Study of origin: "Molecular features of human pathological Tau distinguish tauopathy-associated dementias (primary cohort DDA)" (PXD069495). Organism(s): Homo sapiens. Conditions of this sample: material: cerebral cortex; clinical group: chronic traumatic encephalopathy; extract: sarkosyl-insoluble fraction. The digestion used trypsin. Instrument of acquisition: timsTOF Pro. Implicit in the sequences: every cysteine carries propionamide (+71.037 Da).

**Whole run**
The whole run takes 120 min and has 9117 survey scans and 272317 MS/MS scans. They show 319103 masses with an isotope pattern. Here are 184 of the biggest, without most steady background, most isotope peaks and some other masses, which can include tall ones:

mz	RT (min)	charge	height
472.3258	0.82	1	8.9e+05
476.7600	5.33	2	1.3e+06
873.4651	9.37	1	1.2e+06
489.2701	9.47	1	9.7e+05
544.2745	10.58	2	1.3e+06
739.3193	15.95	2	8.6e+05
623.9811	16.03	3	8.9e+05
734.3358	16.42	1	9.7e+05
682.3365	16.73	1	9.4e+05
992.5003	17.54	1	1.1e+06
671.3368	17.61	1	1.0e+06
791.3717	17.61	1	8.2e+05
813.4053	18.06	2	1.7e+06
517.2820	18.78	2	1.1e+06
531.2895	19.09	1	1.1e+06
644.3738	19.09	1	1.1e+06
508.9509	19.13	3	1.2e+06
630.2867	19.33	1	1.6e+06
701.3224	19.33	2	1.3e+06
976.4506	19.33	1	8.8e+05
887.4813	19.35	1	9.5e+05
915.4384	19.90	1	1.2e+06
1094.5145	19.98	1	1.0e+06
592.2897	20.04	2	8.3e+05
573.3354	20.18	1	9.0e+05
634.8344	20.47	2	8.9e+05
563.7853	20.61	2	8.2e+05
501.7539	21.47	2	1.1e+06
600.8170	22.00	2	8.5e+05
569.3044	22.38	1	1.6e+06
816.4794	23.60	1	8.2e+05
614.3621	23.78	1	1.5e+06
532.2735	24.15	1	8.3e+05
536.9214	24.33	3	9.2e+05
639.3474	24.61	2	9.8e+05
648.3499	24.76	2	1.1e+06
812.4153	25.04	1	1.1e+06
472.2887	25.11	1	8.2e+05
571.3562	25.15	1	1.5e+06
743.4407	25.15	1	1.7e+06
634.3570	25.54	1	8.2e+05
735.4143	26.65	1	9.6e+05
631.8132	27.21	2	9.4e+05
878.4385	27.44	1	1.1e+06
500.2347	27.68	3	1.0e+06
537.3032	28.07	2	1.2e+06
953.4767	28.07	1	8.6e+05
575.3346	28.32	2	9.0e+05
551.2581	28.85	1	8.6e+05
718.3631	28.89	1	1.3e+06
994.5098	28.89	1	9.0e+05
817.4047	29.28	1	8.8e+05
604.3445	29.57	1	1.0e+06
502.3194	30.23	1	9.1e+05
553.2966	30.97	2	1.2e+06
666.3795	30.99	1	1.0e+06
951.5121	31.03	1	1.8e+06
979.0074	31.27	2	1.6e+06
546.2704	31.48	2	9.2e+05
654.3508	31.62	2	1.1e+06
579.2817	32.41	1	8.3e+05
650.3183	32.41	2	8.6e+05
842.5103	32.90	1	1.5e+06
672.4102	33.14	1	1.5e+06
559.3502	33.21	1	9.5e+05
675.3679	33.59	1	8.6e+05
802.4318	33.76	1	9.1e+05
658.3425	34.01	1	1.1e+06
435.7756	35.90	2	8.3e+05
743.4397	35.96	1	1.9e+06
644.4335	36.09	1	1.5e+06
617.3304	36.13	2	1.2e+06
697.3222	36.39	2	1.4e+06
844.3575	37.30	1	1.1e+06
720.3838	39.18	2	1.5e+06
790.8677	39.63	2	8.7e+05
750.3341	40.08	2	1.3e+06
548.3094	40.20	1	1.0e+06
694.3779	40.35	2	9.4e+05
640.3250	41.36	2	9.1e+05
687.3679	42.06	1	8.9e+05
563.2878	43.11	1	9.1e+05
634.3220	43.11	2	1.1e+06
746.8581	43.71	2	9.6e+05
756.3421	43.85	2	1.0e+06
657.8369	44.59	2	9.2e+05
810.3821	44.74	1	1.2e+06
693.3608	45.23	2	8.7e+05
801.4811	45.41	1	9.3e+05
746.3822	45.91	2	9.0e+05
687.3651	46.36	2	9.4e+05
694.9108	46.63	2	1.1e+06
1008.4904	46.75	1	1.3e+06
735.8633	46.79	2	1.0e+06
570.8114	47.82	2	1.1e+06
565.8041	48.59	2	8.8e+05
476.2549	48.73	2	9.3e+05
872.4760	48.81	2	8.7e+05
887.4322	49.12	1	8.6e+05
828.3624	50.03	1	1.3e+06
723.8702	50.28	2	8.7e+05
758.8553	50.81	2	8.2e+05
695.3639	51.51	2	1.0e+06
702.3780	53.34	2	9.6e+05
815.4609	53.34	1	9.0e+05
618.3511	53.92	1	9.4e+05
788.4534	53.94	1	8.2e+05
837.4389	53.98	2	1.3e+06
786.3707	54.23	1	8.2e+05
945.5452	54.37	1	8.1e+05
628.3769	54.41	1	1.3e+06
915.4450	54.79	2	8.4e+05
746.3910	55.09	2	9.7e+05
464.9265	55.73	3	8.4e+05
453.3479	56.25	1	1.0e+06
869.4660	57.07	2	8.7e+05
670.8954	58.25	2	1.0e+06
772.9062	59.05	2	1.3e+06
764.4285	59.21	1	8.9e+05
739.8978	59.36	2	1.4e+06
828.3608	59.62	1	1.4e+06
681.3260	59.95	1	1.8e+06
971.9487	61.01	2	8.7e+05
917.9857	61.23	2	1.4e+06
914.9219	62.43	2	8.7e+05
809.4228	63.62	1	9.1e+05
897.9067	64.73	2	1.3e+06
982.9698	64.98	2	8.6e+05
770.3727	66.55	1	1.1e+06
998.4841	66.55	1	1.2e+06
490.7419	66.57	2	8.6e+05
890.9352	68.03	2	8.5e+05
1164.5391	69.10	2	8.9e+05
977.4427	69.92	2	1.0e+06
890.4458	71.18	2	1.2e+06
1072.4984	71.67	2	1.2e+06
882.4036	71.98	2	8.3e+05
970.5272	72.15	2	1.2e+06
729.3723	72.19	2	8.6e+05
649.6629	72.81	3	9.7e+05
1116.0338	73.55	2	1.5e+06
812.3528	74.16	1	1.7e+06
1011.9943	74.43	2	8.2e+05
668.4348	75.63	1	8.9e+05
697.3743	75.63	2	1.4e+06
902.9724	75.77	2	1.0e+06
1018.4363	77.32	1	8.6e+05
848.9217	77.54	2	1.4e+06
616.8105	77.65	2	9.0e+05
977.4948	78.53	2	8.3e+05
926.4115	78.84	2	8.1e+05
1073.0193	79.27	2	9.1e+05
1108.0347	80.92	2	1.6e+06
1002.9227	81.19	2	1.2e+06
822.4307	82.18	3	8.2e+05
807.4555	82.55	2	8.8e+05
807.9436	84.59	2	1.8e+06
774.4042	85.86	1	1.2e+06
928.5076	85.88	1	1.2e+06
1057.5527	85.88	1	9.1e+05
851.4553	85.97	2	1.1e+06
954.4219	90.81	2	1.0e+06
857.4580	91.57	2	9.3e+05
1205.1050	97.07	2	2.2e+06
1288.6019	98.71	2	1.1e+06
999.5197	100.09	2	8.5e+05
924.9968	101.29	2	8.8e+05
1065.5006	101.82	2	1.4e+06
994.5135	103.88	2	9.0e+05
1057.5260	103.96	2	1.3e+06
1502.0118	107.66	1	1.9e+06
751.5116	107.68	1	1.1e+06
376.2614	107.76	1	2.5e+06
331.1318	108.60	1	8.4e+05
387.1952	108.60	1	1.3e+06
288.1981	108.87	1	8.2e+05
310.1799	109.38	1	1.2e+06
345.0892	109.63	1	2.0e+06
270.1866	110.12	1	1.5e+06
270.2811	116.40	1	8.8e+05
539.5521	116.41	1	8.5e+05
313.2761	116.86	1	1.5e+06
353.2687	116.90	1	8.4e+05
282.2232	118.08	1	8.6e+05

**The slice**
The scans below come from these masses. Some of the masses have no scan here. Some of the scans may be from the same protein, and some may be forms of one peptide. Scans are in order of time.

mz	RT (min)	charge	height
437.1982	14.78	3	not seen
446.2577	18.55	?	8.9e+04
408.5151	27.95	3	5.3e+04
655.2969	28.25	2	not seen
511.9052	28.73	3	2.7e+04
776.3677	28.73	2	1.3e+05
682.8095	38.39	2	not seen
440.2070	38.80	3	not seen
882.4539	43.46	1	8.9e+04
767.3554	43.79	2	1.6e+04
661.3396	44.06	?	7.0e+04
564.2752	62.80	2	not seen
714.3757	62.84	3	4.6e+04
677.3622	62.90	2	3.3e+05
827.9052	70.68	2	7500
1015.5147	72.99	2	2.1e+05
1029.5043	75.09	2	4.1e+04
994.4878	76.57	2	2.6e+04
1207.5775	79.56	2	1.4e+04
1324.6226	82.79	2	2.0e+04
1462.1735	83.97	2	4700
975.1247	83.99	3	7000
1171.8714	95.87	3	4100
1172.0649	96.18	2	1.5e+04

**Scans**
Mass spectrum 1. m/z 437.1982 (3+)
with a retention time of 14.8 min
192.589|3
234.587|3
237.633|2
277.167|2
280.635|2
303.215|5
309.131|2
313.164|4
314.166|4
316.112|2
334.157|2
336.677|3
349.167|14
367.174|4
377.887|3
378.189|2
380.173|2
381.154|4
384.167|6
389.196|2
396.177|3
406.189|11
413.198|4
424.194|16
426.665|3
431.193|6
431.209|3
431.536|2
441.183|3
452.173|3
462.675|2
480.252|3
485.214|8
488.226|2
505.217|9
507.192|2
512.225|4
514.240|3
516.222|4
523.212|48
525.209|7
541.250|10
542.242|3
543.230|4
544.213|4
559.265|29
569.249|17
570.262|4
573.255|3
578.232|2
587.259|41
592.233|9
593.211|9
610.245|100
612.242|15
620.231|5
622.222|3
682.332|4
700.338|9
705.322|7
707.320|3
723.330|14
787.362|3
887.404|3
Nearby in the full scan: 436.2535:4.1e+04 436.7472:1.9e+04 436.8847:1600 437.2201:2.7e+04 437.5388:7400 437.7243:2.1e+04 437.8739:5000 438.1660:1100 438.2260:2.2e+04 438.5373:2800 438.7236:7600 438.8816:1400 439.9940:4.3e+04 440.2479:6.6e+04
Interpreted peaks: y2 = 349.167, b4 = 367.174, b5-H2O = 406.189, b5 = 424.194, precursor-H2O+++ = 431.193, y3 = 523.212, a6 = 559.265, b6-H2O = 569.249, b6 = 587.259, y4-H2O = 592.233, y4 = 610.245, b7-H2O = 682.332, b7 = 700.338, y5-H2O = 705.322, y5 = 723.330
Best match: AGHTGYLSCCR (0.99)
Source protein: Guanine nucleotide-binding protein G(I)/G(S)/G(T) subunit beta-1 (GNB1, P62873)

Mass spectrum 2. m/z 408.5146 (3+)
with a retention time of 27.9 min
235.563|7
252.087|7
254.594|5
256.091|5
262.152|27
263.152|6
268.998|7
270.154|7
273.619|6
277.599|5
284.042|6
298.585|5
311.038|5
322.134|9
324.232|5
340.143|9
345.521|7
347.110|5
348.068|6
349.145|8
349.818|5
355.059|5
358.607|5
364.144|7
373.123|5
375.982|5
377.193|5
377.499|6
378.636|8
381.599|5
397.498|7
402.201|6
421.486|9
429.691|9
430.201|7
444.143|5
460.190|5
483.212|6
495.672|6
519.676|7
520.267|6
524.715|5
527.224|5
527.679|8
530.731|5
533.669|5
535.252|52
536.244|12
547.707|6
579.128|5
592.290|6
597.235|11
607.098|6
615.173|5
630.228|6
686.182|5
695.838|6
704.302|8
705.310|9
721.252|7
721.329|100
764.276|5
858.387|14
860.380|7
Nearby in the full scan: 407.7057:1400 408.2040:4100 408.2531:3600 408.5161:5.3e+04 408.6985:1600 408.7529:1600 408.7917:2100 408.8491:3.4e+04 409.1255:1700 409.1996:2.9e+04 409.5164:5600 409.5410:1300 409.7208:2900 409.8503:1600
Interpreted peaks: y2 = 262.152, int. AMH = 340.143, y7++ = 429.691, y9++ = 530.731, y5 = 535.252, y6-NH3 = 704.302, y6 = 721.329, y7 = 858.387
Best match: YAMHWGTDSR (0.99)
Source protein: Guanine nucleotide-binding protein G(I)/G(S)/G(T) subunit beta-1 (GNB1, P62873) (or a close relative)

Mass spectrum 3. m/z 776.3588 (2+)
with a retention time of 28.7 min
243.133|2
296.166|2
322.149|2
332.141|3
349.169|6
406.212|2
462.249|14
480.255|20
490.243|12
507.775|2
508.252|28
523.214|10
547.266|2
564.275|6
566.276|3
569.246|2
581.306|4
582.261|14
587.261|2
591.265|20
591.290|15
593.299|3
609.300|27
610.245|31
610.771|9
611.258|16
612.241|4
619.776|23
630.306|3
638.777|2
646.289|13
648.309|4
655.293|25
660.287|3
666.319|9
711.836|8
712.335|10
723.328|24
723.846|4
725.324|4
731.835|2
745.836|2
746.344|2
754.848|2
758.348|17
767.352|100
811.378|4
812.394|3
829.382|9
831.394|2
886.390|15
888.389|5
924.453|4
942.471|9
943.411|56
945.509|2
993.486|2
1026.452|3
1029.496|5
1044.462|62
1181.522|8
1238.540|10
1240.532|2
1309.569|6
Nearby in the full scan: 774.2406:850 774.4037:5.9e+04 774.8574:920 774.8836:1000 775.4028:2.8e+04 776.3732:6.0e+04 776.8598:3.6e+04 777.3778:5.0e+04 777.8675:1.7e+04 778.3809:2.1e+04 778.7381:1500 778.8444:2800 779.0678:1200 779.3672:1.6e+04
Compared with scan 1, the neutral mass is about 242.13 Da heavier. Recurring here: that scan's y2, y3, y4 and y5. Shifted by that mass: scan 1's b4 to 609.300 (b6 here), b5 to 666.319 (b7 here), b6 to 829.382 (b8 here), b7 to 942.471 (b9 here).
Interpreted peaks: b2 = 243.133, b3-H2O = 296.166, y2-NH3 = 332.141, y2 = 349.169, a5 = 480.255, b5-H2O = 490.243, b5 = 508.252, y3 = 523.214, a6 = 581.306, y9-H2O++ = 582.261, y9++ = 591.265, b6-H2O = 591.290, b6 = 609.300, y4 = 610.245, y10-H2O++ = 610.771, y10-NH3++ = 611.258, y10++ = 619.776, y11-H2O++ = 646.289, b7-H2O = 648.309, y11++ = 655.293, b7 = 666.319, y12++ = 711.836, y12++ iso1 = 712.335, y5 = 723.328, precursor-H2O++ = 767.352, b8-H2O = 811.378, b8 = 829.382, y6 = 886.390, b9-H2O = 924.453, b9 = 942.471, y7 = 943.411, y8-H2O = 1026.452, b10 = 1029.496, y8 = 1044.462, y9 = 1181.522, y10 = 1238.540, y11 = 1309.569
Best match: ELAGHTGYLSCCR (0.99)
Source protein: Guanine nucleotide-binding protein G(I)/G(S)/G(T) subunit beta-1 (GNB1, P62873)

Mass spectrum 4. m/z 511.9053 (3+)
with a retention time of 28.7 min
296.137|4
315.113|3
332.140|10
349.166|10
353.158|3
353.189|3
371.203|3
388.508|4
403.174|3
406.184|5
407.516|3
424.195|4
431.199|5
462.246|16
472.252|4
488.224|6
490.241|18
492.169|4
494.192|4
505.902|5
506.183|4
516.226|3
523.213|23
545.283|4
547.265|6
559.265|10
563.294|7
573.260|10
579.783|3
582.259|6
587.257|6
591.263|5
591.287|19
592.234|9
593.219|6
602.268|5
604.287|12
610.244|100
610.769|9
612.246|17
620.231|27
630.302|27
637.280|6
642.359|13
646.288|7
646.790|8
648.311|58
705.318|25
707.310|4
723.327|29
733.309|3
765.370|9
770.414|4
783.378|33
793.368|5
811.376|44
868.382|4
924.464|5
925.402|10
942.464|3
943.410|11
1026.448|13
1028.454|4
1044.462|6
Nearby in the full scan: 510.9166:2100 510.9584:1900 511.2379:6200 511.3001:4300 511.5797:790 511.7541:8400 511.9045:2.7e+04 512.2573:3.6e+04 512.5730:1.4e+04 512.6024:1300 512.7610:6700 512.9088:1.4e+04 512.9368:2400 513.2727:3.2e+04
Interpreted peaks: no assignments
Best match: unassigned

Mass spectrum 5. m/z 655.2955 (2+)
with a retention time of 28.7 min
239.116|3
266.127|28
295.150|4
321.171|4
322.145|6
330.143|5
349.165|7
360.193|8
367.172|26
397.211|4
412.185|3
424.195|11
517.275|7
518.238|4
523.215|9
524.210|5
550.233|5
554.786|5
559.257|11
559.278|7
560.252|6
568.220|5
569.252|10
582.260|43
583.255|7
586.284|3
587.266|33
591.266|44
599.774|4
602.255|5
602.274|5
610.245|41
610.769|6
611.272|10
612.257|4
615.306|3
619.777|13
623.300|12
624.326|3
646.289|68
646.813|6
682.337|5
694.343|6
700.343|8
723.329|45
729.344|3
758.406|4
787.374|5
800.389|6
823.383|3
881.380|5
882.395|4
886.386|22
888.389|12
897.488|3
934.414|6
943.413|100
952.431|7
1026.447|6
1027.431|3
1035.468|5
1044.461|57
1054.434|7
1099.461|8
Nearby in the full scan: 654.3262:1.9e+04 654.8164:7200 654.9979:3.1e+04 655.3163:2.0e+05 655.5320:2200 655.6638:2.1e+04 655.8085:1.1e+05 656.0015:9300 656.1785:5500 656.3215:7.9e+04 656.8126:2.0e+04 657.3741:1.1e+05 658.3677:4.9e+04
Same neutral mass as scan 1, at another charge, but 14 min later. Recurring here: scan 1's b4, b5, b6, b7, y2, y3, y4 and y5.
Interpreted peaks: int. HT = 239.116, b3 = 266.127, y2 = 349.165, b4 = 367.172, b5 = 424.195, y3 = 523.215, b6-H2O = 569.252, y9-H2O++ = 582.260, b6 = 587.266, y9++ = 591.266, y4 = 610.245, y10-H2O++ = 610.769, y10-NH3++ = 611.272, y10++ = 619.777, precursor-H2O++ = 646.289, b7-H2O = 682.337, b7 = 700.343, y5 = 723.329, b8 = 787.374, y6 = 886.386, y7 = 943.413, y8-H2O = 1026.447, y8-NH3 = 1027.431, y8 = 1044.461
Best match: AGHTGYLSCCR (0.99)
Source protein: Guanine nucleotide-binding protein G(I)/G(S)/G(T) subunit beta-1 (GNB1, P62873)

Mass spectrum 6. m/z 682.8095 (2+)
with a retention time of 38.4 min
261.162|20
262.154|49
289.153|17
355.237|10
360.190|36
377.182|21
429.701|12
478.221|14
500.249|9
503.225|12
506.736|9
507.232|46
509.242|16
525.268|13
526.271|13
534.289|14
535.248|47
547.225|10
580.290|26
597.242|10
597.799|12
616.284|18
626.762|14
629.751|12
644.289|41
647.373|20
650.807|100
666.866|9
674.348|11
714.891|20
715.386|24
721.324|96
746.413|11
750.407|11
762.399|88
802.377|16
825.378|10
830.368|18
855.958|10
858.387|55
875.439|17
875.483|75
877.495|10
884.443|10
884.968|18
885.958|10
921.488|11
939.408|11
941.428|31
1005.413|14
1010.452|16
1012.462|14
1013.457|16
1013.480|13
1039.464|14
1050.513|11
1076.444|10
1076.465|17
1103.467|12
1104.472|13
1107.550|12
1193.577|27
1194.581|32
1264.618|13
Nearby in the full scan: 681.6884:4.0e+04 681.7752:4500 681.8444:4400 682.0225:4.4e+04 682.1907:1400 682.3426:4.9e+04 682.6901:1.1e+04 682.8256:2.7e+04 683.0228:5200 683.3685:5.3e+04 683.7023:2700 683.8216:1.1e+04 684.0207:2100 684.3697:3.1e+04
Against scan 2, the neutral mass is about 141.08 Da heavier. Recurring here: scan 2's y2, y5, y6, y7 and y7++.
Interpreted peaks: y2 = 262.154, y3 = 377.182, y7++ = 429.701, y4 = 478.221, b4 = 507.232, y5 = 535.248, b5 = 644.289, y6 = 721.324, a6 = 802.377, b6 = 830.368, y7 = 858.387, b9 = 1103.467, b9 iso1 = 1104.472
Best match: [+27.9949]-IYAMHWGTDSR (0.80)
Source protein: Guanine nucleotide-binding protein G(I)/G(S)/G(T) subunit beta-1 (GNB1, P62873) (or a close relative), if the peptide is right

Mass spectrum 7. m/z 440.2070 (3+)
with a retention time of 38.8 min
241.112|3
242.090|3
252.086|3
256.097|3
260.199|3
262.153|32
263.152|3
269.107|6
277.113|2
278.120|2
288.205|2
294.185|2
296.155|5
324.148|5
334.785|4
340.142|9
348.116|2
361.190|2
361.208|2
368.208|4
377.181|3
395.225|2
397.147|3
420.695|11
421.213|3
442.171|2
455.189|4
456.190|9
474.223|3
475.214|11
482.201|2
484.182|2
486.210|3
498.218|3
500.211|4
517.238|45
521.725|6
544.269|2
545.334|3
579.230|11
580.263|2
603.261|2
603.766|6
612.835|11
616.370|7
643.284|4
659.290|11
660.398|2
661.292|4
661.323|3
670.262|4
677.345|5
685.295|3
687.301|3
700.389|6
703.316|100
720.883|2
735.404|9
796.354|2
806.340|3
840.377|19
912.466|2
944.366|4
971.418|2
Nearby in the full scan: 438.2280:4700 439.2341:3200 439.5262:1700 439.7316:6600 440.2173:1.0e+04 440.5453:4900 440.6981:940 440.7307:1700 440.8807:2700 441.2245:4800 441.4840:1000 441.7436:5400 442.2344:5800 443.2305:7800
Interpreted peaks: int. MH-CO = 241.112, y2 = 262.153, int. MH = 269.107, int. HW = 324.148, int. AMH = 340.142, y3 = 377.181, y7++ = 420.695, int. WGT[-18.0106]D = 442.171, int. MHW = 455.189, y8++ = 486.210, y5-NH3 = 500.211, y5 = 517.238, y9++ = 521.725, y10++ = 603.261, y6-H2O = 685.295, y6 = 703.316, y7 = 840.377, y8 = 971.418
Best match: IYAMHWGT[-18.0106]DSR (0.85)
Source protein: Guanine nucleotide-binding protein G(I)/G(S)/G(T) subunit beta-1 (GNB1, P62873) (or a close relative)

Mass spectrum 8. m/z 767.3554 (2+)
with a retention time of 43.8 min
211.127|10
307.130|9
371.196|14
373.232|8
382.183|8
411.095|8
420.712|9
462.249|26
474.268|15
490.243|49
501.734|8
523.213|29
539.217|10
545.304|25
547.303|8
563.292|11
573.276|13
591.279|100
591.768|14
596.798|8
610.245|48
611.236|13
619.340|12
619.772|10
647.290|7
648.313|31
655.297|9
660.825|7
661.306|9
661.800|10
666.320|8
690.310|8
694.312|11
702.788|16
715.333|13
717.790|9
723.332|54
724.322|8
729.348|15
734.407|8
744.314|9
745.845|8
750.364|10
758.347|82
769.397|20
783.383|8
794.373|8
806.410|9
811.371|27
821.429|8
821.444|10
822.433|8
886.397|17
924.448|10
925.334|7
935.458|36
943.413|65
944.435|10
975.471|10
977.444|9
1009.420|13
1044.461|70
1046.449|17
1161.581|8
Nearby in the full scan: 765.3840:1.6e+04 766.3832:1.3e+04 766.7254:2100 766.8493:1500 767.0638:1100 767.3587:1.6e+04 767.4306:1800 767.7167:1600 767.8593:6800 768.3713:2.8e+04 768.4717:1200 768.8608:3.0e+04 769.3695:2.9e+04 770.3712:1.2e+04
Against scan 3, this peptide measures about 18.01 Da lighter. The peaks in common include scan 3's y3, y4, y5, y6, y7, y8, y10++ and y11++. Shifted by that mass: that scan's b5 to 490.243, b6 to 591.279, b7 to 648.313, b8 to 811.371, b9 to 924.448.
Interpreted peaks: a5 = 462.249, b5 = 490.243, y3 = 523.213, a6 = 563.292, b6-H2O = 573.276, b6 = 591.279, y4 = 610.245, y10++ = 619.772, b7 = 648.313, y11++ = 655.297, y5 = 723.332, precursor-H2O++ = 758.347, a8 = 783.383, b8 = 811.371, y6 = 886.397, b9 = 924.448, y7 = 943.413, y8 = 1044.461
Best match: [-18.0106]-ELAGHTGYLSCCR (0.70)
Source protein: Guanine nucleotide-binding protein G(I)/G(S)/G(T) subunit beta-1 (GNB1, P62873), if the peptide is right

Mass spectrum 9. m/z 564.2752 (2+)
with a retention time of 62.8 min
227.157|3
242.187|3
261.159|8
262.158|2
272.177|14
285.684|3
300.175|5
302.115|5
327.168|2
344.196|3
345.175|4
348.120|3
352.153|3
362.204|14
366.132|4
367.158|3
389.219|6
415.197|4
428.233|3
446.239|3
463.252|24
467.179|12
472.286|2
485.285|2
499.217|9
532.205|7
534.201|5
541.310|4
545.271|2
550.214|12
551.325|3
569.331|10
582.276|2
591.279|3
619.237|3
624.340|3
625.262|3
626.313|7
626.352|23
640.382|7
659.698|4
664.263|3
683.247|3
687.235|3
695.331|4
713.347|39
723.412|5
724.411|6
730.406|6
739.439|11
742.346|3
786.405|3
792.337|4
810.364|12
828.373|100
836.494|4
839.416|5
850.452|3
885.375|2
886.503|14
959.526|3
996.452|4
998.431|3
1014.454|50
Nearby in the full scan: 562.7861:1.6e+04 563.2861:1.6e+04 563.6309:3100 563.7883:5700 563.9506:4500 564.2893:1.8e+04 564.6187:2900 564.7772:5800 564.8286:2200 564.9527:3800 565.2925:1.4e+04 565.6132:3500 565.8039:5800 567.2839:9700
Interpreted peaks: y2 = 261.159, a2 = 272.177, b2 = 300.175, int. WD = 302.115, y3-H2O = 344.196, y3-NH3 = 345.175, int. DSY-H2O = 348.120, int. SYT = 352.153, y3 = 362.204, int. DSY = 366.132, b3 = 415.197, y4 = 463.252, int. DSYT = 467.179, y8-NH3++ = 499.217, y5 = 626.313, y6-H2O = 695.331, y6 = 713.347, y7-H2O = 810.364, y7 = 828.373, y8-H2O = 996.452, y8 = 1014.454
Best match: IWDSYTTNK (0.99)
Source protein: Guanine nucleotide-binding protein G(I)/G(S)/G(T) subunit beta-1 (GNB1, P62873) (or a close relative)

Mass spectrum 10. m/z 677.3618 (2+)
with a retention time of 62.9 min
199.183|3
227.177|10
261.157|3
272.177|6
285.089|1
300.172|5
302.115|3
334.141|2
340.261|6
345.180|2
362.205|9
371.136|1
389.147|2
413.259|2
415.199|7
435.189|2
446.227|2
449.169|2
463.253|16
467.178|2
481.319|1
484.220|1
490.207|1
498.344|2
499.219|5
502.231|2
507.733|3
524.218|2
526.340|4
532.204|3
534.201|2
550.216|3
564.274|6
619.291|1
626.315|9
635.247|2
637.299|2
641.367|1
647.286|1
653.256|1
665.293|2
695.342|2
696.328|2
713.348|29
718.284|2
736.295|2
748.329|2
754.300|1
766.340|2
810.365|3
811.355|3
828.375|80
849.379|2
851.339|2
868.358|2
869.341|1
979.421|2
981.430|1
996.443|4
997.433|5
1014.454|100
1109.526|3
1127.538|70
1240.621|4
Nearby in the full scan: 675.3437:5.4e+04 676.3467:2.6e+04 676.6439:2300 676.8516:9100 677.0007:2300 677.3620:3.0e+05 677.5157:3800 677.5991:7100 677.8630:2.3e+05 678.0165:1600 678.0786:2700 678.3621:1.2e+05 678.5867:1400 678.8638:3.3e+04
Compared with scan 9, the neutral mass is about 226.17 Da heavier. Shared peaks include scan 9's y2, y3, y4, y5, y6, y7 and y8. Moved by the same mass: that scan's b2 to 526.340 (b4 here), b3 to 641.367 (b5 here).
Interpreted peaks: a2 = 199.183, b2 = 227.177, y2 = 261.157, int. IW-CO = 272.177, int. IW = 300.172, int. WD = 302.115, b3 = 340.261, y3-NH3 = 345.180, y3 = 362.205, int. WDS-H2O = 371.136, int. WDS = 389.147, int. IIW = 413.259, int. IWD = 415.199, y4-NH3 = 446.227, y4 = 463.253, int. DSYT = 467.178, a4 = 498.344, y8-NH3++ = 499.219, int. IWDS = 502.231, y8++ = 507.733, b4 = 526.340, y9++ = 564.274, y5 = 626.315, b5 = 641.367, y6-H2O = 695.342, y6-NH3 = 696.328, y6 = 713.348, y7-H2O = 810.365, y7-NH3 = 811.355, y7 = 828.375, y8-H2O = 996.443, y8-NH3 = 997.433, y8 = 1014.454, y9-H2O = 1109.526, y9 = 1127.538, y10 = 1240.621
Best match: LIIWDSYTTNK (0.99)
Source protein: Guanine nucleotide-binding protein G(I)/G(S)/G(T) subunit beta-1 (GNB1, P62873) (or a close relative)

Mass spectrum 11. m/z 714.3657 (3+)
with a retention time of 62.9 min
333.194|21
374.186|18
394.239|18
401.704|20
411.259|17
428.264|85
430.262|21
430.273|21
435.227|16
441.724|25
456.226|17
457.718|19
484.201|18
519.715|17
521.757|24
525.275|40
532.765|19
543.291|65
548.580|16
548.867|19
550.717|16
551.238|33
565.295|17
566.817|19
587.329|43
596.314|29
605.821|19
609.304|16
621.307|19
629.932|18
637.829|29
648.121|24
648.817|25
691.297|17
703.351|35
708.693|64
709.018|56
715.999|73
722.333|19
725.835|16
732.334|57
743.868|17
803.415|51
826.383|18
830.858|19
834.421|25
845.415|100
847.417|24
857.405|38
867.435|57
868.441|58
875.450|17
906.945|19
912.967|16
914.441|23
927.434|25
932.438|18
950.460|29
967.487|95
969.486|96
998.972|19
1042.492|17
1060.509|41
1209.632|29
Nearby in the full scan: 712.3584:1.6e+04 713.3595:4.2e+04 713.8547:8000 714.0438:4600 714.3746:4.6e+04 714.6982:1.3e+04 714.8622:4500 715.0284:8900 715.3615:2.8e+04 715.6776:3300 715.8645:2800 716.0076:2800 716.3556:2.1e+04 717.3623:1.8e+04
Interpreted peaks: b3 = 374.186, y4 = 428.264, b9-H2O++ = 457.718, b10-H2O++ = 521.757, y5-H2O = 525.275, y10-NH3++ = 532.765, y5 = 543.291, y11-H2O++ = 596.314, b12++ = 637.829, precursor-NH3+++ = 708.693, b7 = 732.334, b8 = 845.415, b16++ = 857.405, y8 = 867.435, y8 iso1 = 868.441, y17-H2O++ = 875.450, b9-H2O = 914.441, b9 = 932.438, y9-H2O = 950.460, b10-H2O = 1042.492, b10 = 1060.509, y11 = 1209.632
Best match: KACADATLSQITN[-17.0265]NIDPVGR (0.20) / KACADATLSQITNN[-17.0265]IDPVGR (0.20)
Source protein: Guanine nucleotide-binding protein G(I)/G(S)/G(T) subunit beta-1 (GNB1, P62873), if the peptide is right

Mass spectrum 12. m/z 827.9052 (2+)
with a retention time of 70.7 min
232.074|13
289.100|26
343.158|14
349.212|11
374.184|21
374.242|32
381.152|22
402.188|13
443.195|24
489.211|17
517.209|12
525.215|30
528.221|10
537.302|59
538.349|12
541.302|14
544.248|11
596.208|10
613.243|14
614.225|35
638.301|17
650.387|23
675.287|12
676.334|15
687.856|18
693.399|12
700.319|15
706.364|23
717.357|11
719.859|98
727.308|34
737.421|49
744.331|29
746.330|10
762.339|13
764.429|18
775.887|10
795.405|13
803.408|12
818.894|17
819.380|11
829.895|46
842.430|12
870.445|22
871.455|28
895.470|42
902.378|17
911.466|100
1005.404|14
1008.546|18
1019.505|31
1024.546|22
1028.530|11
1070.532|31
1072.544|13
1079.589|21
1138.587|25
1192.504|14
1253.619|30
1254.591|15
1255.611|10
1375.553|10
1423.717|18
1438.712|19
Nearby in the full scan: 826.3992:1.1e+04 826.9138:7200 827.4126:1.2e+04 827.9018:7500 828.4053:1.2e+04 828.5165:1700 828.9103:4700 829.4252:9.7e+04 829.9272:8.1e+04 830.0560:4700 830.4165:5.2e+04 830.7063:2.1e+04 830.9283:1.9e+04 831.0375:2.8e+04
Interpreted peaks: b2 = 232.074, b3 = 289.100, int. LDN = 343.158, a4 = 374.184, y3 = 374.242, b4 = 402.188, a5 = 489.211, b5 = 517.209, y4 = 537.302, b6-H2O = 613.243, b6-NH3 = 614.225, y5 = 650.387, b7-NH3 = 727.308, y6 = 737.421, b7 = 744.331, precursor-H2O++ = 818.894, precursor-NH3++ = 819.380, y7 = 911.466, b9 = 1005.404, y8 = 1024.546, y9 = 1138.587, y10 = 1253.619, y12 = 1423.717
Best match: CGGLDNICSIYNLK (0.99)
Source protein: Guanine nucleotide-binding protein G(I)/G(S)/G(T) subunit beta-1 (GNB1, P62873) (or a close relative)

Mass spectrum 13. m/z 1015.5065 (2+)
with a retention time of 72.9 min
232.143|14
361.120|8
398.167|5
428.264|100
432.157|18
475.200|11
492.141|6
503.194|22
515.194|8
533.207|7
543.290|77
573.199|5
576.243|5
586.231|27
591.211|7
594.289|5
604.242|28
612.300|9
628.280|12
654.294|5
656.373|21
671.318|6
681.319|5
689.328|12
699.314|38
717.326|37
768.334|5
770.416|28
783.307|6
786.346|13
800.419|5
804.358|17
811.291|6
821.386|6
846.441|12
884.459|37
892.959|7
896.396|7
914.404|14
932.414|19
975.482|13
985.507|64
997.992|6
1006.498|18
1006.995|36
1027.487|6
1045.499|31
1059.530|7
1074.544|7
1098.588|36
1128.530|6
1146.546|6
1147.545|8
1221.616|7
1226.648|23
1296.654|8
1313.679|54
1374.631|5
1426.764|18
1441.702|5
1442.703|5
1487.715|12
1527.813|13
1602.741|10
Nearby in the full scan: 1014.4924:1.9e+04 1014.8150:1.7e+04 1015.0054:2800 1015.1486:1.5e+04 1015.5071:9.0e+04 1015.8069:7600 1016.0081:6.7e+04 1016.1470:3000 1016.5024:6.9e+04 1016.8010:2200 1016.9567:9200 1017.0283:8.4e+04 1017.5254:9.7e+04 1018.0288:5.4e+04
Interpreted peaks: y2 = 232.143, int. CAD = 361.120, y4 = 428.264, b4 = 432.157, a5 = 475.200, b5 = 503.194, y5 = 543.290, a6 = 576.243, b6-H2O = 586.231, b6 = 604.242, y6 = 656.373, a7 = 689.328, b7-H2O = 699.314, b7 = 717.326, y7 = 770.416, b8-H2O = 786.346, b8 = 804.358, y8 = 884.459, y17++ = 892.959, b9-H2O = 914.404, b9 = 932.414, y9 = 985.507, precursor-H2O++ = 1006.498, precursor-NH3++ = 1006.995, b10-H2O = 1027.487, b10 = 1045.499, y10 = 1098.588, b11-H2O = 1128.530, b11 = 1146.546, b11 iso1 = 1147.545, y11 = 1226.648, y12-NH3 = 1296.654, y12 = 1313.679, b13 = 1374.631, y13 = 1426.764, b14 = 1487.715, y14 = 1527.813, b15 = 1602.741
Best match: ACADATLSQITNNIDPVGR (0.99)
Source protein: Guanine nucleotide-binding protein G(I)/G(S)/G(T) subunit beta-1 (GNB1, P62873)

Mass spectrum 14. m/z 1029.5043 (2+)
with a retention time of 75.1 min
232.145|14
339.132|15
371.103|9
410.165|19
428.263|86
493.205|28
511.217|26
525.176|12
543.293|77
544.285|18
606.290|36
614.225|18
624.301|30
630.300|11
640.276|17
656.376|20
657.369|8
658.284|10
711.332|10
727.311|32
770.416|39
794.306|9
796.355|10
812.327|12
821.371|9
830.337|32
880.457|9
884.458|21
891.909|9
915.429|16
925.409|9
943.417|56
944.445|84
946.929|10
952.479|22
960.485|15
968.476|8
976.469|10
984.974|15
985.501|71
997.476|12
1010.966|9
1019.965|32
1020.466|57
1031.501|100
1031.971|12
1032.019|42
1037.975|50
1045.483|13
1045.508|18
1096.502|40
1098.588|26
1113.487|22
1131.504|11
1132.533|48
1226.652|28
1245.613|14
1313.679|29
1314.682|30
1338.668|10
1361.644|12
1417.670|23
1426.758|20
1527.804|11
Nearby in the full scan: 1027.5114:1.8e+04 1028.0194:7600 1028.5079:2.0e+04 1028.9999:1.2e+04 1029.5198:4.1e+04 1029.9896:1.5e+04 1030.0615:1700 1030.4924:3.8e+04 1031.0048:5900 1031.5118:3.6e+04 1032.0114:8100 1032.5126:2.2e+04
Relative to scan 13, this peptide measures about 28.00 Da heavier. Recurring here: that scan's y7, y8, y9, y10, y11, y12, y13 and y14.
Interpreted peaks: y2 = 232.145, y4 = 428.263, y5 = 543.293, b6-H2O = 614.225, y6 = 656.376, b7-H2O = 727.311, y7 = 770.416, y8 = 884.458, y9-NH3 = 968.476, y9 = 985.501, y10 = 1098.588, y11 = 1226.652, y12 = 1313.679, y12 iso1 = 1314.682, y13 = 1426.758, y14 = 1527.804
Best match: [+27.9949]-ACADATLSQITNNIDPVGR (0.65)
Source protein: Guanine nucleotide-binding protein G(I)/G(S)/G(T) subunit beta-1 (GNB1, P62873), if the peptide is right

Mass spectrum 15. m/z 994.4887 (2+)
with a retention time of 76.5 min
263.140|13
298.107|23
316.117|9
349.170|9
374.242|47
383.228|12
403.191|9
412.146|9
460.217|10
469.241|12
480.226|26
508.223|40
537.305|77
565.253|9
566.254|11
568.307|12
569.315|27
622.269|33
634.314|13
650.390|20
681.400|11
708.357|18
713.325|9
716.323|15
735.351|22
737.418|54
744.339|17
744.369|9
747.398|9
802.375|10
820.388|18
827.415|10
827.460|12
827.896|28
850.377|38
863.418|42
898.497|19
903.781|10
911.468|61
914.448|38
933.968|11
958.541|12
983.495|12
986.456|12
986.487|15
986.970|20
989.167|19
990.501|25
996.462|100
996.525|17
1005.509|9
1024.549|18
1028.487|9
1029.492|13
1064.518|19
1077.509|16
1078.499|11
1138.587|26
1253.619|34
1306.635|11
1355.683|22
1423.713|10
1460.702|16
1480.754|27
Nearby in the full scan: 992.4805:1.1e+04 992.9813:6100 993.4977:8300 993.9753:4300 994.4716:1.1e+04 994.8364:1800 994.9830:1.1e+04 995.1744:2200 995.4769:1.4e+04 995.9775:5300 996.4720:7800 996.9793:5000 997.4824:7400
Relative to scan 12, the neutral mass is about 333.17 Da heavier. Shared peaks include scan 12's y4, y5, y6, y7, y8, y9, y10 and y12. Moved by the same mass: scan 12's b2 to 565.253 (b5 here), b3 to 622.269 (b6 here), b4 to 735.351 (b7 here), b5 to 850.377 (b8 here), b7 to 1077.509 (b10 here).
Interpreted peaks: b2 = 263.140, y3 = 374.242, a4 = 480.226, b4 = 508.223, y4 = 537.305, b5 = 565.253, b6 = 622.269, y5 = 650.390, b7 = 735.351, y6 = 737.418, y14++ = 827.896, b8 = 850.377, y15++ = 863.418, y7 = 911.468, y8 = 1024.549, b10 = 1077.509, y9 = 1138.587, y10 = 1253.619, y12 = 1423.713, y13 = 1480.754
Best match: YVACGGLDNICSIYNLK (0.99)
Source protein: Guanine nucleotide-binding protein G(I)/G(S)/G(T) subunit beta-1 (GNB1, P62873) (or a close relative)

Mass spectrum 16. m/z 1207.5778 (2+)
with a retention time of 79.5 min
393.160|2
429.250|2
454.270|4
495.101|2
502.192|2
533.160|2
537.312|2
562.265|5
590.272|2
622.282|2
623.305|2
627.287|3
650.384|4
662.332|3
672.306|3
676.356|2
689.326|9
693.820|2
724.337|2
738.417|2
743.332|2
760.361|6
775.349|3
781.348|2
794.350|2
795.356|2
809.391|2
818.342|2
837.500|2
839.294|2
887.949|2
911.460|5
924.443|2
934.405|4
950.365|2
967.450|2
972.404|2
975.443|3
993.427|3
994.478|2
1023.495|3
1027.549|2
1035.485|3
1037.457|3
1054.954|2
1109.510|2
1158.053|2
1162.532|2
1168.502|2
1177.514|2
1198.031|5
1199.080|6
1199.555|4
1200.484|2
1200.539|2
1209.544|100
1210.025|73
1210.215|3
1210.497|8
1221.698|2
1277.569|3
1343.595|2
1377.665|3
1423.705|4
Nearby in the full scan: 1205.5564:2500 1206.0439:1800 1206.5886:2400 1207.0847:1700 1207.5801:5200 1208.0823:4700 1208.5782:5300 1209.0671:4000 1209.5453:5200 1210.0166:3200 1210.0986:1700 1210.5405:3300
Relative to scan 15, the neutral mass is about 426.18 Da heavier. Recurring here: scan 15's y5, y7 and y12. Moved by the same mass: that scan's b2 to 689.326 (b7 here), b4 to 934.405 (b9 here).
Interpreted peaks: y5 = 650.384, b7 = 689.326, b8-NH3 = 743.332, b8 = 760.361, y7 = 911.460, b9 = 934.405, y17++ = 994.478, y12 = 1423.705
Best match: APSGNYVACGGLDNICSIYNLK (0.90)
Source protein: Guanine nucleotide-binding protein G(I)/G(S)/G(T) subunit beta-1 (GNB1, P62873) (or a close relative)

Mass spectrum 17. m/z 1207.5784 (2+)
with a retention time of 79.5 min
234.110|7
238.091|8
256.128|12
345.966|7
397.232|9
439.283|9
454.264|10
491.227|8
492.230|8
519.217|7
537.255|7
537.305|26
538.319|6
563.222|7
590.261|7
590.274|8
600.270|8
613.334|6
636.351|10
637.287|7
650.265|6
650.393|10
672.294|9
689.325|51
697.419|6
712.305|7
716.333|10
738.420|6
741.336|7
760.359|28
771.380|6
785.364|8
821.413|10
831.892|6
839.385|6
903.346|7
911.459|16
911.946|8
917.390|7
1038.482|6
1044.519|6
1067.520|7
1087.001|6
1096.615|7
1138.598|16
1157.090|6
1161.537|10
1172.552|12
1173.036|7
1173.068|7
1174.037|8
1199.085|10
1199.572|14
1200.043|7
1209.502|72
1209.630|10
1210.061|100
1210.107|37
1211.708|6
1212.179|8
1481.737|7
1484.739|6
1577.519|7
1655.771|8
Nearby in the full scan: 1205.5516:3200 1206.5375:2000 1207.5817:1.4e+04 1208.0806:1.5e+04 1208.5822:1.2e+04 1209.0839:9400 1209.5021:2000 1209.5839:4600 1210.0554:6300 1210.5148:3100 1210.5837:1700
The same precursor as scan 16 and at about the same time. Shared peaks include that scan's b7, b8, y5 and y7.
Interpreted peaks: b3 = 256.128, int. PSGNY = 519.217, y4 = 537.305, b6 = 590.261, y5 = 650.393, b7-NH3 = 672.294, b7 = 689.325, b8 = 760.359, y7 = 911.459, b9-NH3 = 917.390, y9 = 1138.598, b12 = 1161.537, precursor-NH3++ = 1199.085
Best match: APSGNYVACGGLDNICSIYNLK (0.90)
Source protein: Guanine nucleotide-binding protein G(I)/G(S)/G(T) subunit beta-1 (GNB1, P62873) (or a close relative)

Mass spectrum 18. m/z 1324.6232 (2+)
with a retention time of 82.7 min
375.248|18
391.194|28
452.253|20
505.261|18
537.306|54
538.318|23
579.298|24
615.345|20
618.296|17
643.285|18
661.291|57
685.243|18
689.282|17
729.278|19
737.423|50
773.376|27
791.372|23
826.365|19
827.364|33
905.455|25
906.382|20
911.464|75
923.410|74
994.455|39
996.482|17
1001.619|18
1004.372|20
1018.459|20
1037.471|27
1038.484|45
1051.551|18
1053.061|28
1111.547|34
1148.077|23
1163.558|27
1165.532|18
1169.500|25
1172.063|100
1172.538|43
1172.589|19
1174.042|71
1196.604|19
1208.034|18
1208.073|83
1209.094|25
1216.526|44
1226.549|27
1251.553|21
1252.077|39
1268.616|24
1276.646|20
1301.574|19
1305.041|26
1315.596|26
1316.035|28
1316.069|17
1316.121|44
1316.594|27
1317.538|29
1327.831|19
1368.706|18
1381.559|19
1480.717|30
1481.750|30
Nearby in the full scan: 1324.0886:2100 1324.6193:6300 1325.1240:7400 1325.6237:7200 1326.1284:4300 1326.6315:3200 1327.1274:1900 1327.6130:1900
Relative to scan 17, this peptide measures about 234.09 Da heavier. The peaks in common include that scan's y4 and y7. Moved by the same mass: that scan's b7 to 923.410 (b9 here), b8 to 994.455 (b10 here).
Interpreted peaks: int. IYN = 391.194, y4 = 537.306, b7-H2O = 643.285, b7 = 661.291, y6 = 737.423, b9-NH3 = 906.382, y7 = 911.464, b9 = 923.410, b10 = 994.455, y21-NH3++ = 1163.558, y21++ = 1172.063, precursor-NH3++ = 1316.121, y13 = 1480.717
Best match: AYAPSGNYVACGGLDNICSIYNLK (0.80)
Source protein: Guanine nucleotide-binding protein G(I)/G(S)/G(T) subunit beta-1 (GNB1, P62873) (or a close relative), if the peptide is right

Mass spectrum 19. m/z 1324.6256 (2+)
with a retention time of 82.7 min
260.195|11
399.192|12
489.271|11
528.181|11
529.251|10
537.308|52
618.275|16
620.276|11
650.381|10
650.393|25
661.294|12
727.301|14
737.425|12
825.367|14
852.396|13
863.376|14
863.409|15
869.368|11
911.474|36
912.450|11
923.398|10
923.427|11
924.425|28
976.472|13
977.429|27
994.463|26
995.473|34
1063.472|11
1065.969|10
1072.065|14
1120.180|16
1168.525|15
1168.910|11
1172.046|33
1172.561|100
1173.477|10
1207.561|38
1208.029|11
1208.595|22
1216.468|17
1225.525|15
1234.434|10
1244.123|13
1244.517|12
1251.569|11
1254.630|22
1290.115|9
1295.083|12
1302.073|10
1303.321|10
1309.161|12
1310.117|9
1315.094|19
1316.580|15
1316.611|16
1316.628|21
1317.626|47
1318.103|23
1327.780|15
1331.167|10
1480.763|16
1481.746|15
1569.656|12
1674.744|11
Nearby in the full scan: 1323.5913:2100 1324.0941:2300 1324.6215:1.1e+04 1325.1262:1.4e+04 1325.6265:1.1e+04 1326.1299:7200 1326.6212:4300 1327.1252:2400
Relative to scan 17, this peptide measures about 234.09 Da heavier. The peaks in common include scan 17's y4, y5 and y7. Moved by the same mass: scan 17's b7 to 923.427 (b9 here), b8 to 994.463 (b10 here).
Interpreted peaks: y2 = 260.195, y4 = 537.308, y5 = 650.393, b7 = 661.294, y6 = 737.425, y15++ = 863.409, y7 = 911.474, b9 = 923.427, b10-NH3 = 977.429, b10 = 994.463, b11 = 1168.525, y21++ = 1172.046, y22++ = 1207.561, b12 = 1225.525, y13 = 1480.763
Best match: AYAPSGNYVACGGLDNICSIYNLK (0.99)
Source protein: Guanine nucleotide-binding protein G(I)/G(S)/G(T) subunit beta-1 (GNB1, P62873) (or a close relative)

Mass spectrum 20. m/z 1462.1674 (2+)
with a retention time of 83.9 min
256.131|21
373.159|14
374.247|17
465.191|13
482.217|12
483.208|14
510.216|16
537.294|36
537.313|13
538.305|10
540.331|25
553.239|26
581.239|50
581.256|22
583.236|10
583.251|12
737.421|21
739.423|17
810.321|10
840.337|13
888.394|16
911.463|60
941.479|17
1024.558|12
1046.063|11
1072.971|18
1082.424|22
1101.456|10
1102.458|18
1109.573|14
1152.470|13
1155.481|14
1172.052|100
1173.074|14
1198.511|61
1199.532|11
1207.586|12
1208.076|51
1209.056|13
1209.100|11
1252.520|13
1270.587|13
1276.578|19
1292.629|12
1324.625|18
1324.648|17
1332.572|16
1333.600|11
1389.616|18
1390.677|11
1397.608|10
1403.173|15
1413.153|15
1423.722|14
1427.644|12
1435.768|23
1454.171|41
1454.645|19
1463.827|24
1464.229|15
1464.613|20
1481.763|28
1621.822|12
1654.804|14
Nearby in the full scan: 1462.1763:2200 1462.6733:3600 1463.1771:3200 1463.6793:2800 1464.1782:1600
Against scan 19, this peptide measures about 275.08 Da heavier. Shared peaks include that scan's y4, y6, y7, y21++ and y22++. Shifted by that mass: that scan's b9 to 1198.511 (b11 here).
Interpreted peaks: int. APS = 256.131, y3 = 374.247, y4 = 537.294, a5 = 553.239, b5 = 581.239, y6 = 737.421, y7 = 911.463, y8 = 1024.558, b10-NH3 = 1082.424, y21++ = 1172.052, b11 = 1198.511, y22++ = 1207.586, b12-NH3 = 1252.520, y24++ = 1324.625, y12 = 1423.722, y14 = 1654.804
Best match: TCAYAPSGNYVACGGLDNICSIYNLK (0.90)
Source protein: Guanine nucleotide-binding protein G(I)/G(S)/G(T) subunit beta-1 (GNB1, P62873) (or a close relative)

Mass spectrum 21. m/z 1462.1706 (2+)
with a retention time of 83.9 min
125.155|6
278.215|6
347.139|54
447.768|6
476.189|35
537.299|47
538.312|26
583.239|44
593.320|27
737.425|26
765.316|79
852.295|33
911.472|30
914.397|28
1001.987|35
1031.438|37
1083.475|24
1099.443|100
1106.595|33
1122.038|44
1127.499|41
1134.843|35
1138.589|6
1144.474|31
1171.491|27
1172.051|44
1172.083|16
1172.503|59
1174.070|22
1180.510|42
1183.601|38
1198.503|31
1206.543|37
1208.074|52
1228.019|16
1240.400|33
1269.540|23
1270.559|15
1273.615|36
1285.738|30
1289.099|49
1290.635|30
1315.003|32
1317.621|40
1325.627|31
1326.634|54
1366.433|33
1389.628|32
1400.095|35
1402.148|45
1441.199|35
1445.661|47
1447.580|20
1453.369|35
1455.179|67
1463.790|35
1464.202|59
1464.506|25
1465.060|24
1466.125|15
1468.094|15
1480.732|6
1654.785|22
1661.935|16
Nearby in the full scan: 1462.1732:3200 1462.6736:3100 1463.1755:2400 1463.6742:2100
The same precursor as scan 20 and at about the same time. Recurring here: that scan's b11, y4, y6, y7, y14 and y21++.
Interpreted peaks: b3 = 347.139, y4 = 537.299, y6 = 737.425, b7 = 765.316, y7 = 911.472, b10 = 1099.443, y9 = 1138.589, y21++ = 1172.051, b11-H2O = 1180.510, b11 = 1198.503, b12 = 1269.540, y23++ = 1289.099, y13 = 1480.732, y14 = 1654.785
Best match: TCAYAPSGNYVACGGLDNICSIYNLK (0.90)
Source protein: Guanine nucleotide-binding protein G(I)/G(S)/G(T) subunit beta-1 (GNB1, P62873) (or a close relative)

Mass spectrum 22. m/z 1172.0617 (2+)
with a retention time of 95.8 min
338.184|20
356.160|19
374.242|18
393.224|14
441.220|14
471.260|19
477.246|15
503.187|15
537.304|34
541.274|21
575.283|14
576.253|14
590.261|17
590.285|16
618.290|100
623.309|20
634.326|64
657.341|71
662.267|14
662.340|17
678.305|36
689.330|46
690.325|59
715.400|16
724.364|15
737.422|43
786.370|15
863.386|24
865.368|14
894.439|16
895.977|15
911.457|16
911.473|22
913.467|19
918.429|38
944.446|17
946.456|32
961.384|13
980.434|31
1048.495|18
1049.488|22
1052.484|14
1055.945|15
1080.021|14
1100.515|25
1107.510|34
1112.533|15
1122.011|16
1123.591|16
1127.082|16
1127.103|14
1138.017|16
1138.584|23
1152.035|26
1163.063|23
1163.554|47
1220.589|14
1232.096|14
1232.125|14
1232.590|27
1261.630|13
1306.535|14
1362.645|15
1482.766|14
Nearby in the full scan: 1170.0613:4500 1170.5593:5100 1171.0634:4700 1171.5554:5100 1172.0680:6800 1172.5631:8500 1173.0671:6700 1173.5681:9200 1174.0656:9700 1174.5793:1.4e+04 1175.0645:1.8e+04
Compared with scan 16, this peptide measures about 71.03 Da lighter. Recurring here: that scan's y7. Shifted by that mass: that scan's b7 to 618.290 (b6 here), b8 to 689.330 (b7 here), b9 to 863.386 (b8 here).
Interpreted peaks: b4 = 356.160, y3 = 374.242, y4 = 537.304, b6 = 618.290, b7 = 689.330, y6 = 737.422, b8 = 863.386, y7-NH3 = 894.439, y7 = 911.473, y19++ = 1080.021, y9 = 1138.584, precursor-H2O++ = 1163.063, precursor-NH3++ = 1163.554
Best match: PSGNYVACGGLDNICSIYNLK (0.99)
Source protein: Guanine nucleotide-binding protein G(I)/G(S)/G(T) subunit beta-1 (GNB1, P62873) (or a close relative)

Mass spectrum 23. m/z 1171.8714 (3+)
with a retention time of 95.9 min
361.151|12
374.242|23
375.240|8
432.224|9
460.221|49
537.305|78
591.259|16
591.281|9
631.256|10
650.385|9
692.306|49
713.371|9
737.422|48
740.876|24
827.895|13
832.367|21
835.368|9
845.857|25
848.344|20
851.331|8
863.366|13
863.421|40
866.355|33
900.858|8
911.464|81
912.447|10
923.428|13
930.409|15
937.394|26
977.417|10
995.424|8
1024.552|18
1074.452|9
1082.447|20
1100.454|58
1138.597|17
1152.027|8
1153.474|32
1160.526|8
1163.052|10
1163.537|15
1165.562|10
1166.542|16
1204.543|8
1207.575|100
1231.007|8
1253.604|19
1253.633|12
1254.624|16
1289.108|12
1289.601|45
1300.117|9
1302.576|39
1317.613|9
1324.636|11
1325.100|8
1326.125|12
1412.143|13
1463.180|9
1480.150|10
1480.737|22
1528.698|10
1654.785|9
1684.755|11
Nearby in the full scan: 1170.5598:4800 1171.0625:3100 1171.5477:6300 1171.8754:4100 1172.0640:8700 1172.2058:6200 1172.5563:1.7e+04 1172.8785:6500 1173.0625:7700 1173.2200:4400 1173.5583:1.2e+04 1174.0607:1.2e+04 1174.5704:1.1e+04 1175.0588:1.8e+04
Compared with scan 21, the neutral mass is about 590.27 Da heavier. The peaks in common include that scan's y4, y6, y7, y9, y13, y14 and y23++. Moved by the same mass: scan 21's b3 to 937.394 (b8 here).
Interpreted peaks: b3 = 361.151, y3 = 374.242, a4 = 432.224, b4 = 460.221, y4 = 537.305, b5 = 591.259, y5 = 650.385, b6 = 692.306, y6 = 737.422, y13++ = 740.876, y14++ = 827.895, b7-H2O = 848.344, y15++ = 863.421, b7 = 866.355, y7 = 911.464, b8 = 937.394, y8 = 1024.552, b9-H2O = 1082.447, b9 = 1100.454, y9 = 1138.597, b10-H2O = 1153.474, y21-H2O++ = 1163.052, y21-NH3++ = 1163.537, y22++ = 1207.575, y10 = 1253.633, y23++ = 1289.108, y24++ = 1324.636, y13 = 1480.737, y14 = 1654.785
Best match: SSWVMTCAYAPSGNYVACGGLDNICSIYNLK (0.99)
Source protein: Guanine nucleotide-binding protein G(I)/G(S)/G(T) subunit beta-1 (GNB1, P62873) (or a close relative)

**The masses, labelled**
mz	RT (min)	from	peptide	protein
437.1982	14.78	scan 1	AGHTGYLSCCR	GNB1
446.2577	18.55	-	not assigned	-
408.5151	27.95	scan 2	YAMHWGTDSR	GNB1 (or a close relative)
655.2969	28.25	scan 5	AGHTGYLSCCR	GNB1
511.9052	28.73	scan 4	not assigned	-
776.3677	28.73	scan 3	ELAGHTGYLSCCR	GNB1
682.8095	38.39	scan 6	[+27.9949]-IYAMHWGTDSR (uncertain)	GNB1 (or a close relative), if the peptide is right
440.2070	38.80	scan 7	IYAMHWGT[-18.0106]DSR	GNB1 (or a close relative)
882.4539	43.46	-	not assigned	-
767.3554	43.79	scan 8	[-18.0106]-ELAGHTGYLSCCR (uncertain)	GNB1, if the peptide is right
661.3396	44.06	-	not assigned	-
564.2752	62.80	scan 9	IWDSYTTNK	GNB1 (or a close relative)
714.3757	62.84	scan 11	KACADATLSQITN[-17.0265]NIDPVGR (only a guess)	GNB1, if the peptide is right
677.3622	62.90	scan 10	LIIWDSYTTNK	GNB1 (or a close relative)
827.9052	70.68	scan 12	CGGLDNICSIYNLK	GNB1 (or a close relative)
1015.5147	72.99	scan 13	ACADATLSQITNNIDPVGR	GNB1
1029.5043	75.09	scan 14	[+27.9949]-ACADATLSQITNNIDPVGR (uncertain)	GNB1, if the peptide is right
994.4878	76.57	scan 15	YVACGGLDNICSIYNLK	GNB1 (or a close relative)
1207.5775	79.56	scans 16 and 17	APSGNYVACGGLDNICSIYNLK	GNB1 (or a close relative)
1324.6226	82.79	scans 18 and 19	AYAPSGNYVACGGLDNICSIYNLK	GNB1 (or a close relative)
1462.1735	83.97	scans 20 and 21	TCAYAPSGNYVACGGLDNICSIYNLK	GNB1 (or a close relative)
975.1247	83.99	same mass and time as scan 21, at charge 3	TCAYAPSGNYVACGGLDNICSIYNLK	GNB1 (or a close relative)
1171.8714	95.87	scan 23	SSWVMTCAYAPSGNYVACGGLDNICSIYNLK	GNB1 (or a close relative)
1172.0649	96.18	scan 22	PSGNYVACGGLDNICSIYNLK	GNB1 (or a close relative)

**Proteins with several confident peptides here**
- Scans 1, 2, 3, 5, 7, 9, 10, 12, 13, 15, 16, 17, 19, 20, 21, 22 and 23: 14 peptides of Guanine nucleotide-binding protein G(I)/G(S)/G(T) subunit beta-1 (GNB1, P62873). These scans cover residues 24-42, 58-68, 79-89, 97-127 and 138-150 of its 340 residues. 11 of the peptides could also come from a close relative. Scans 6, 8, 11, 14 and 18 may belong here too.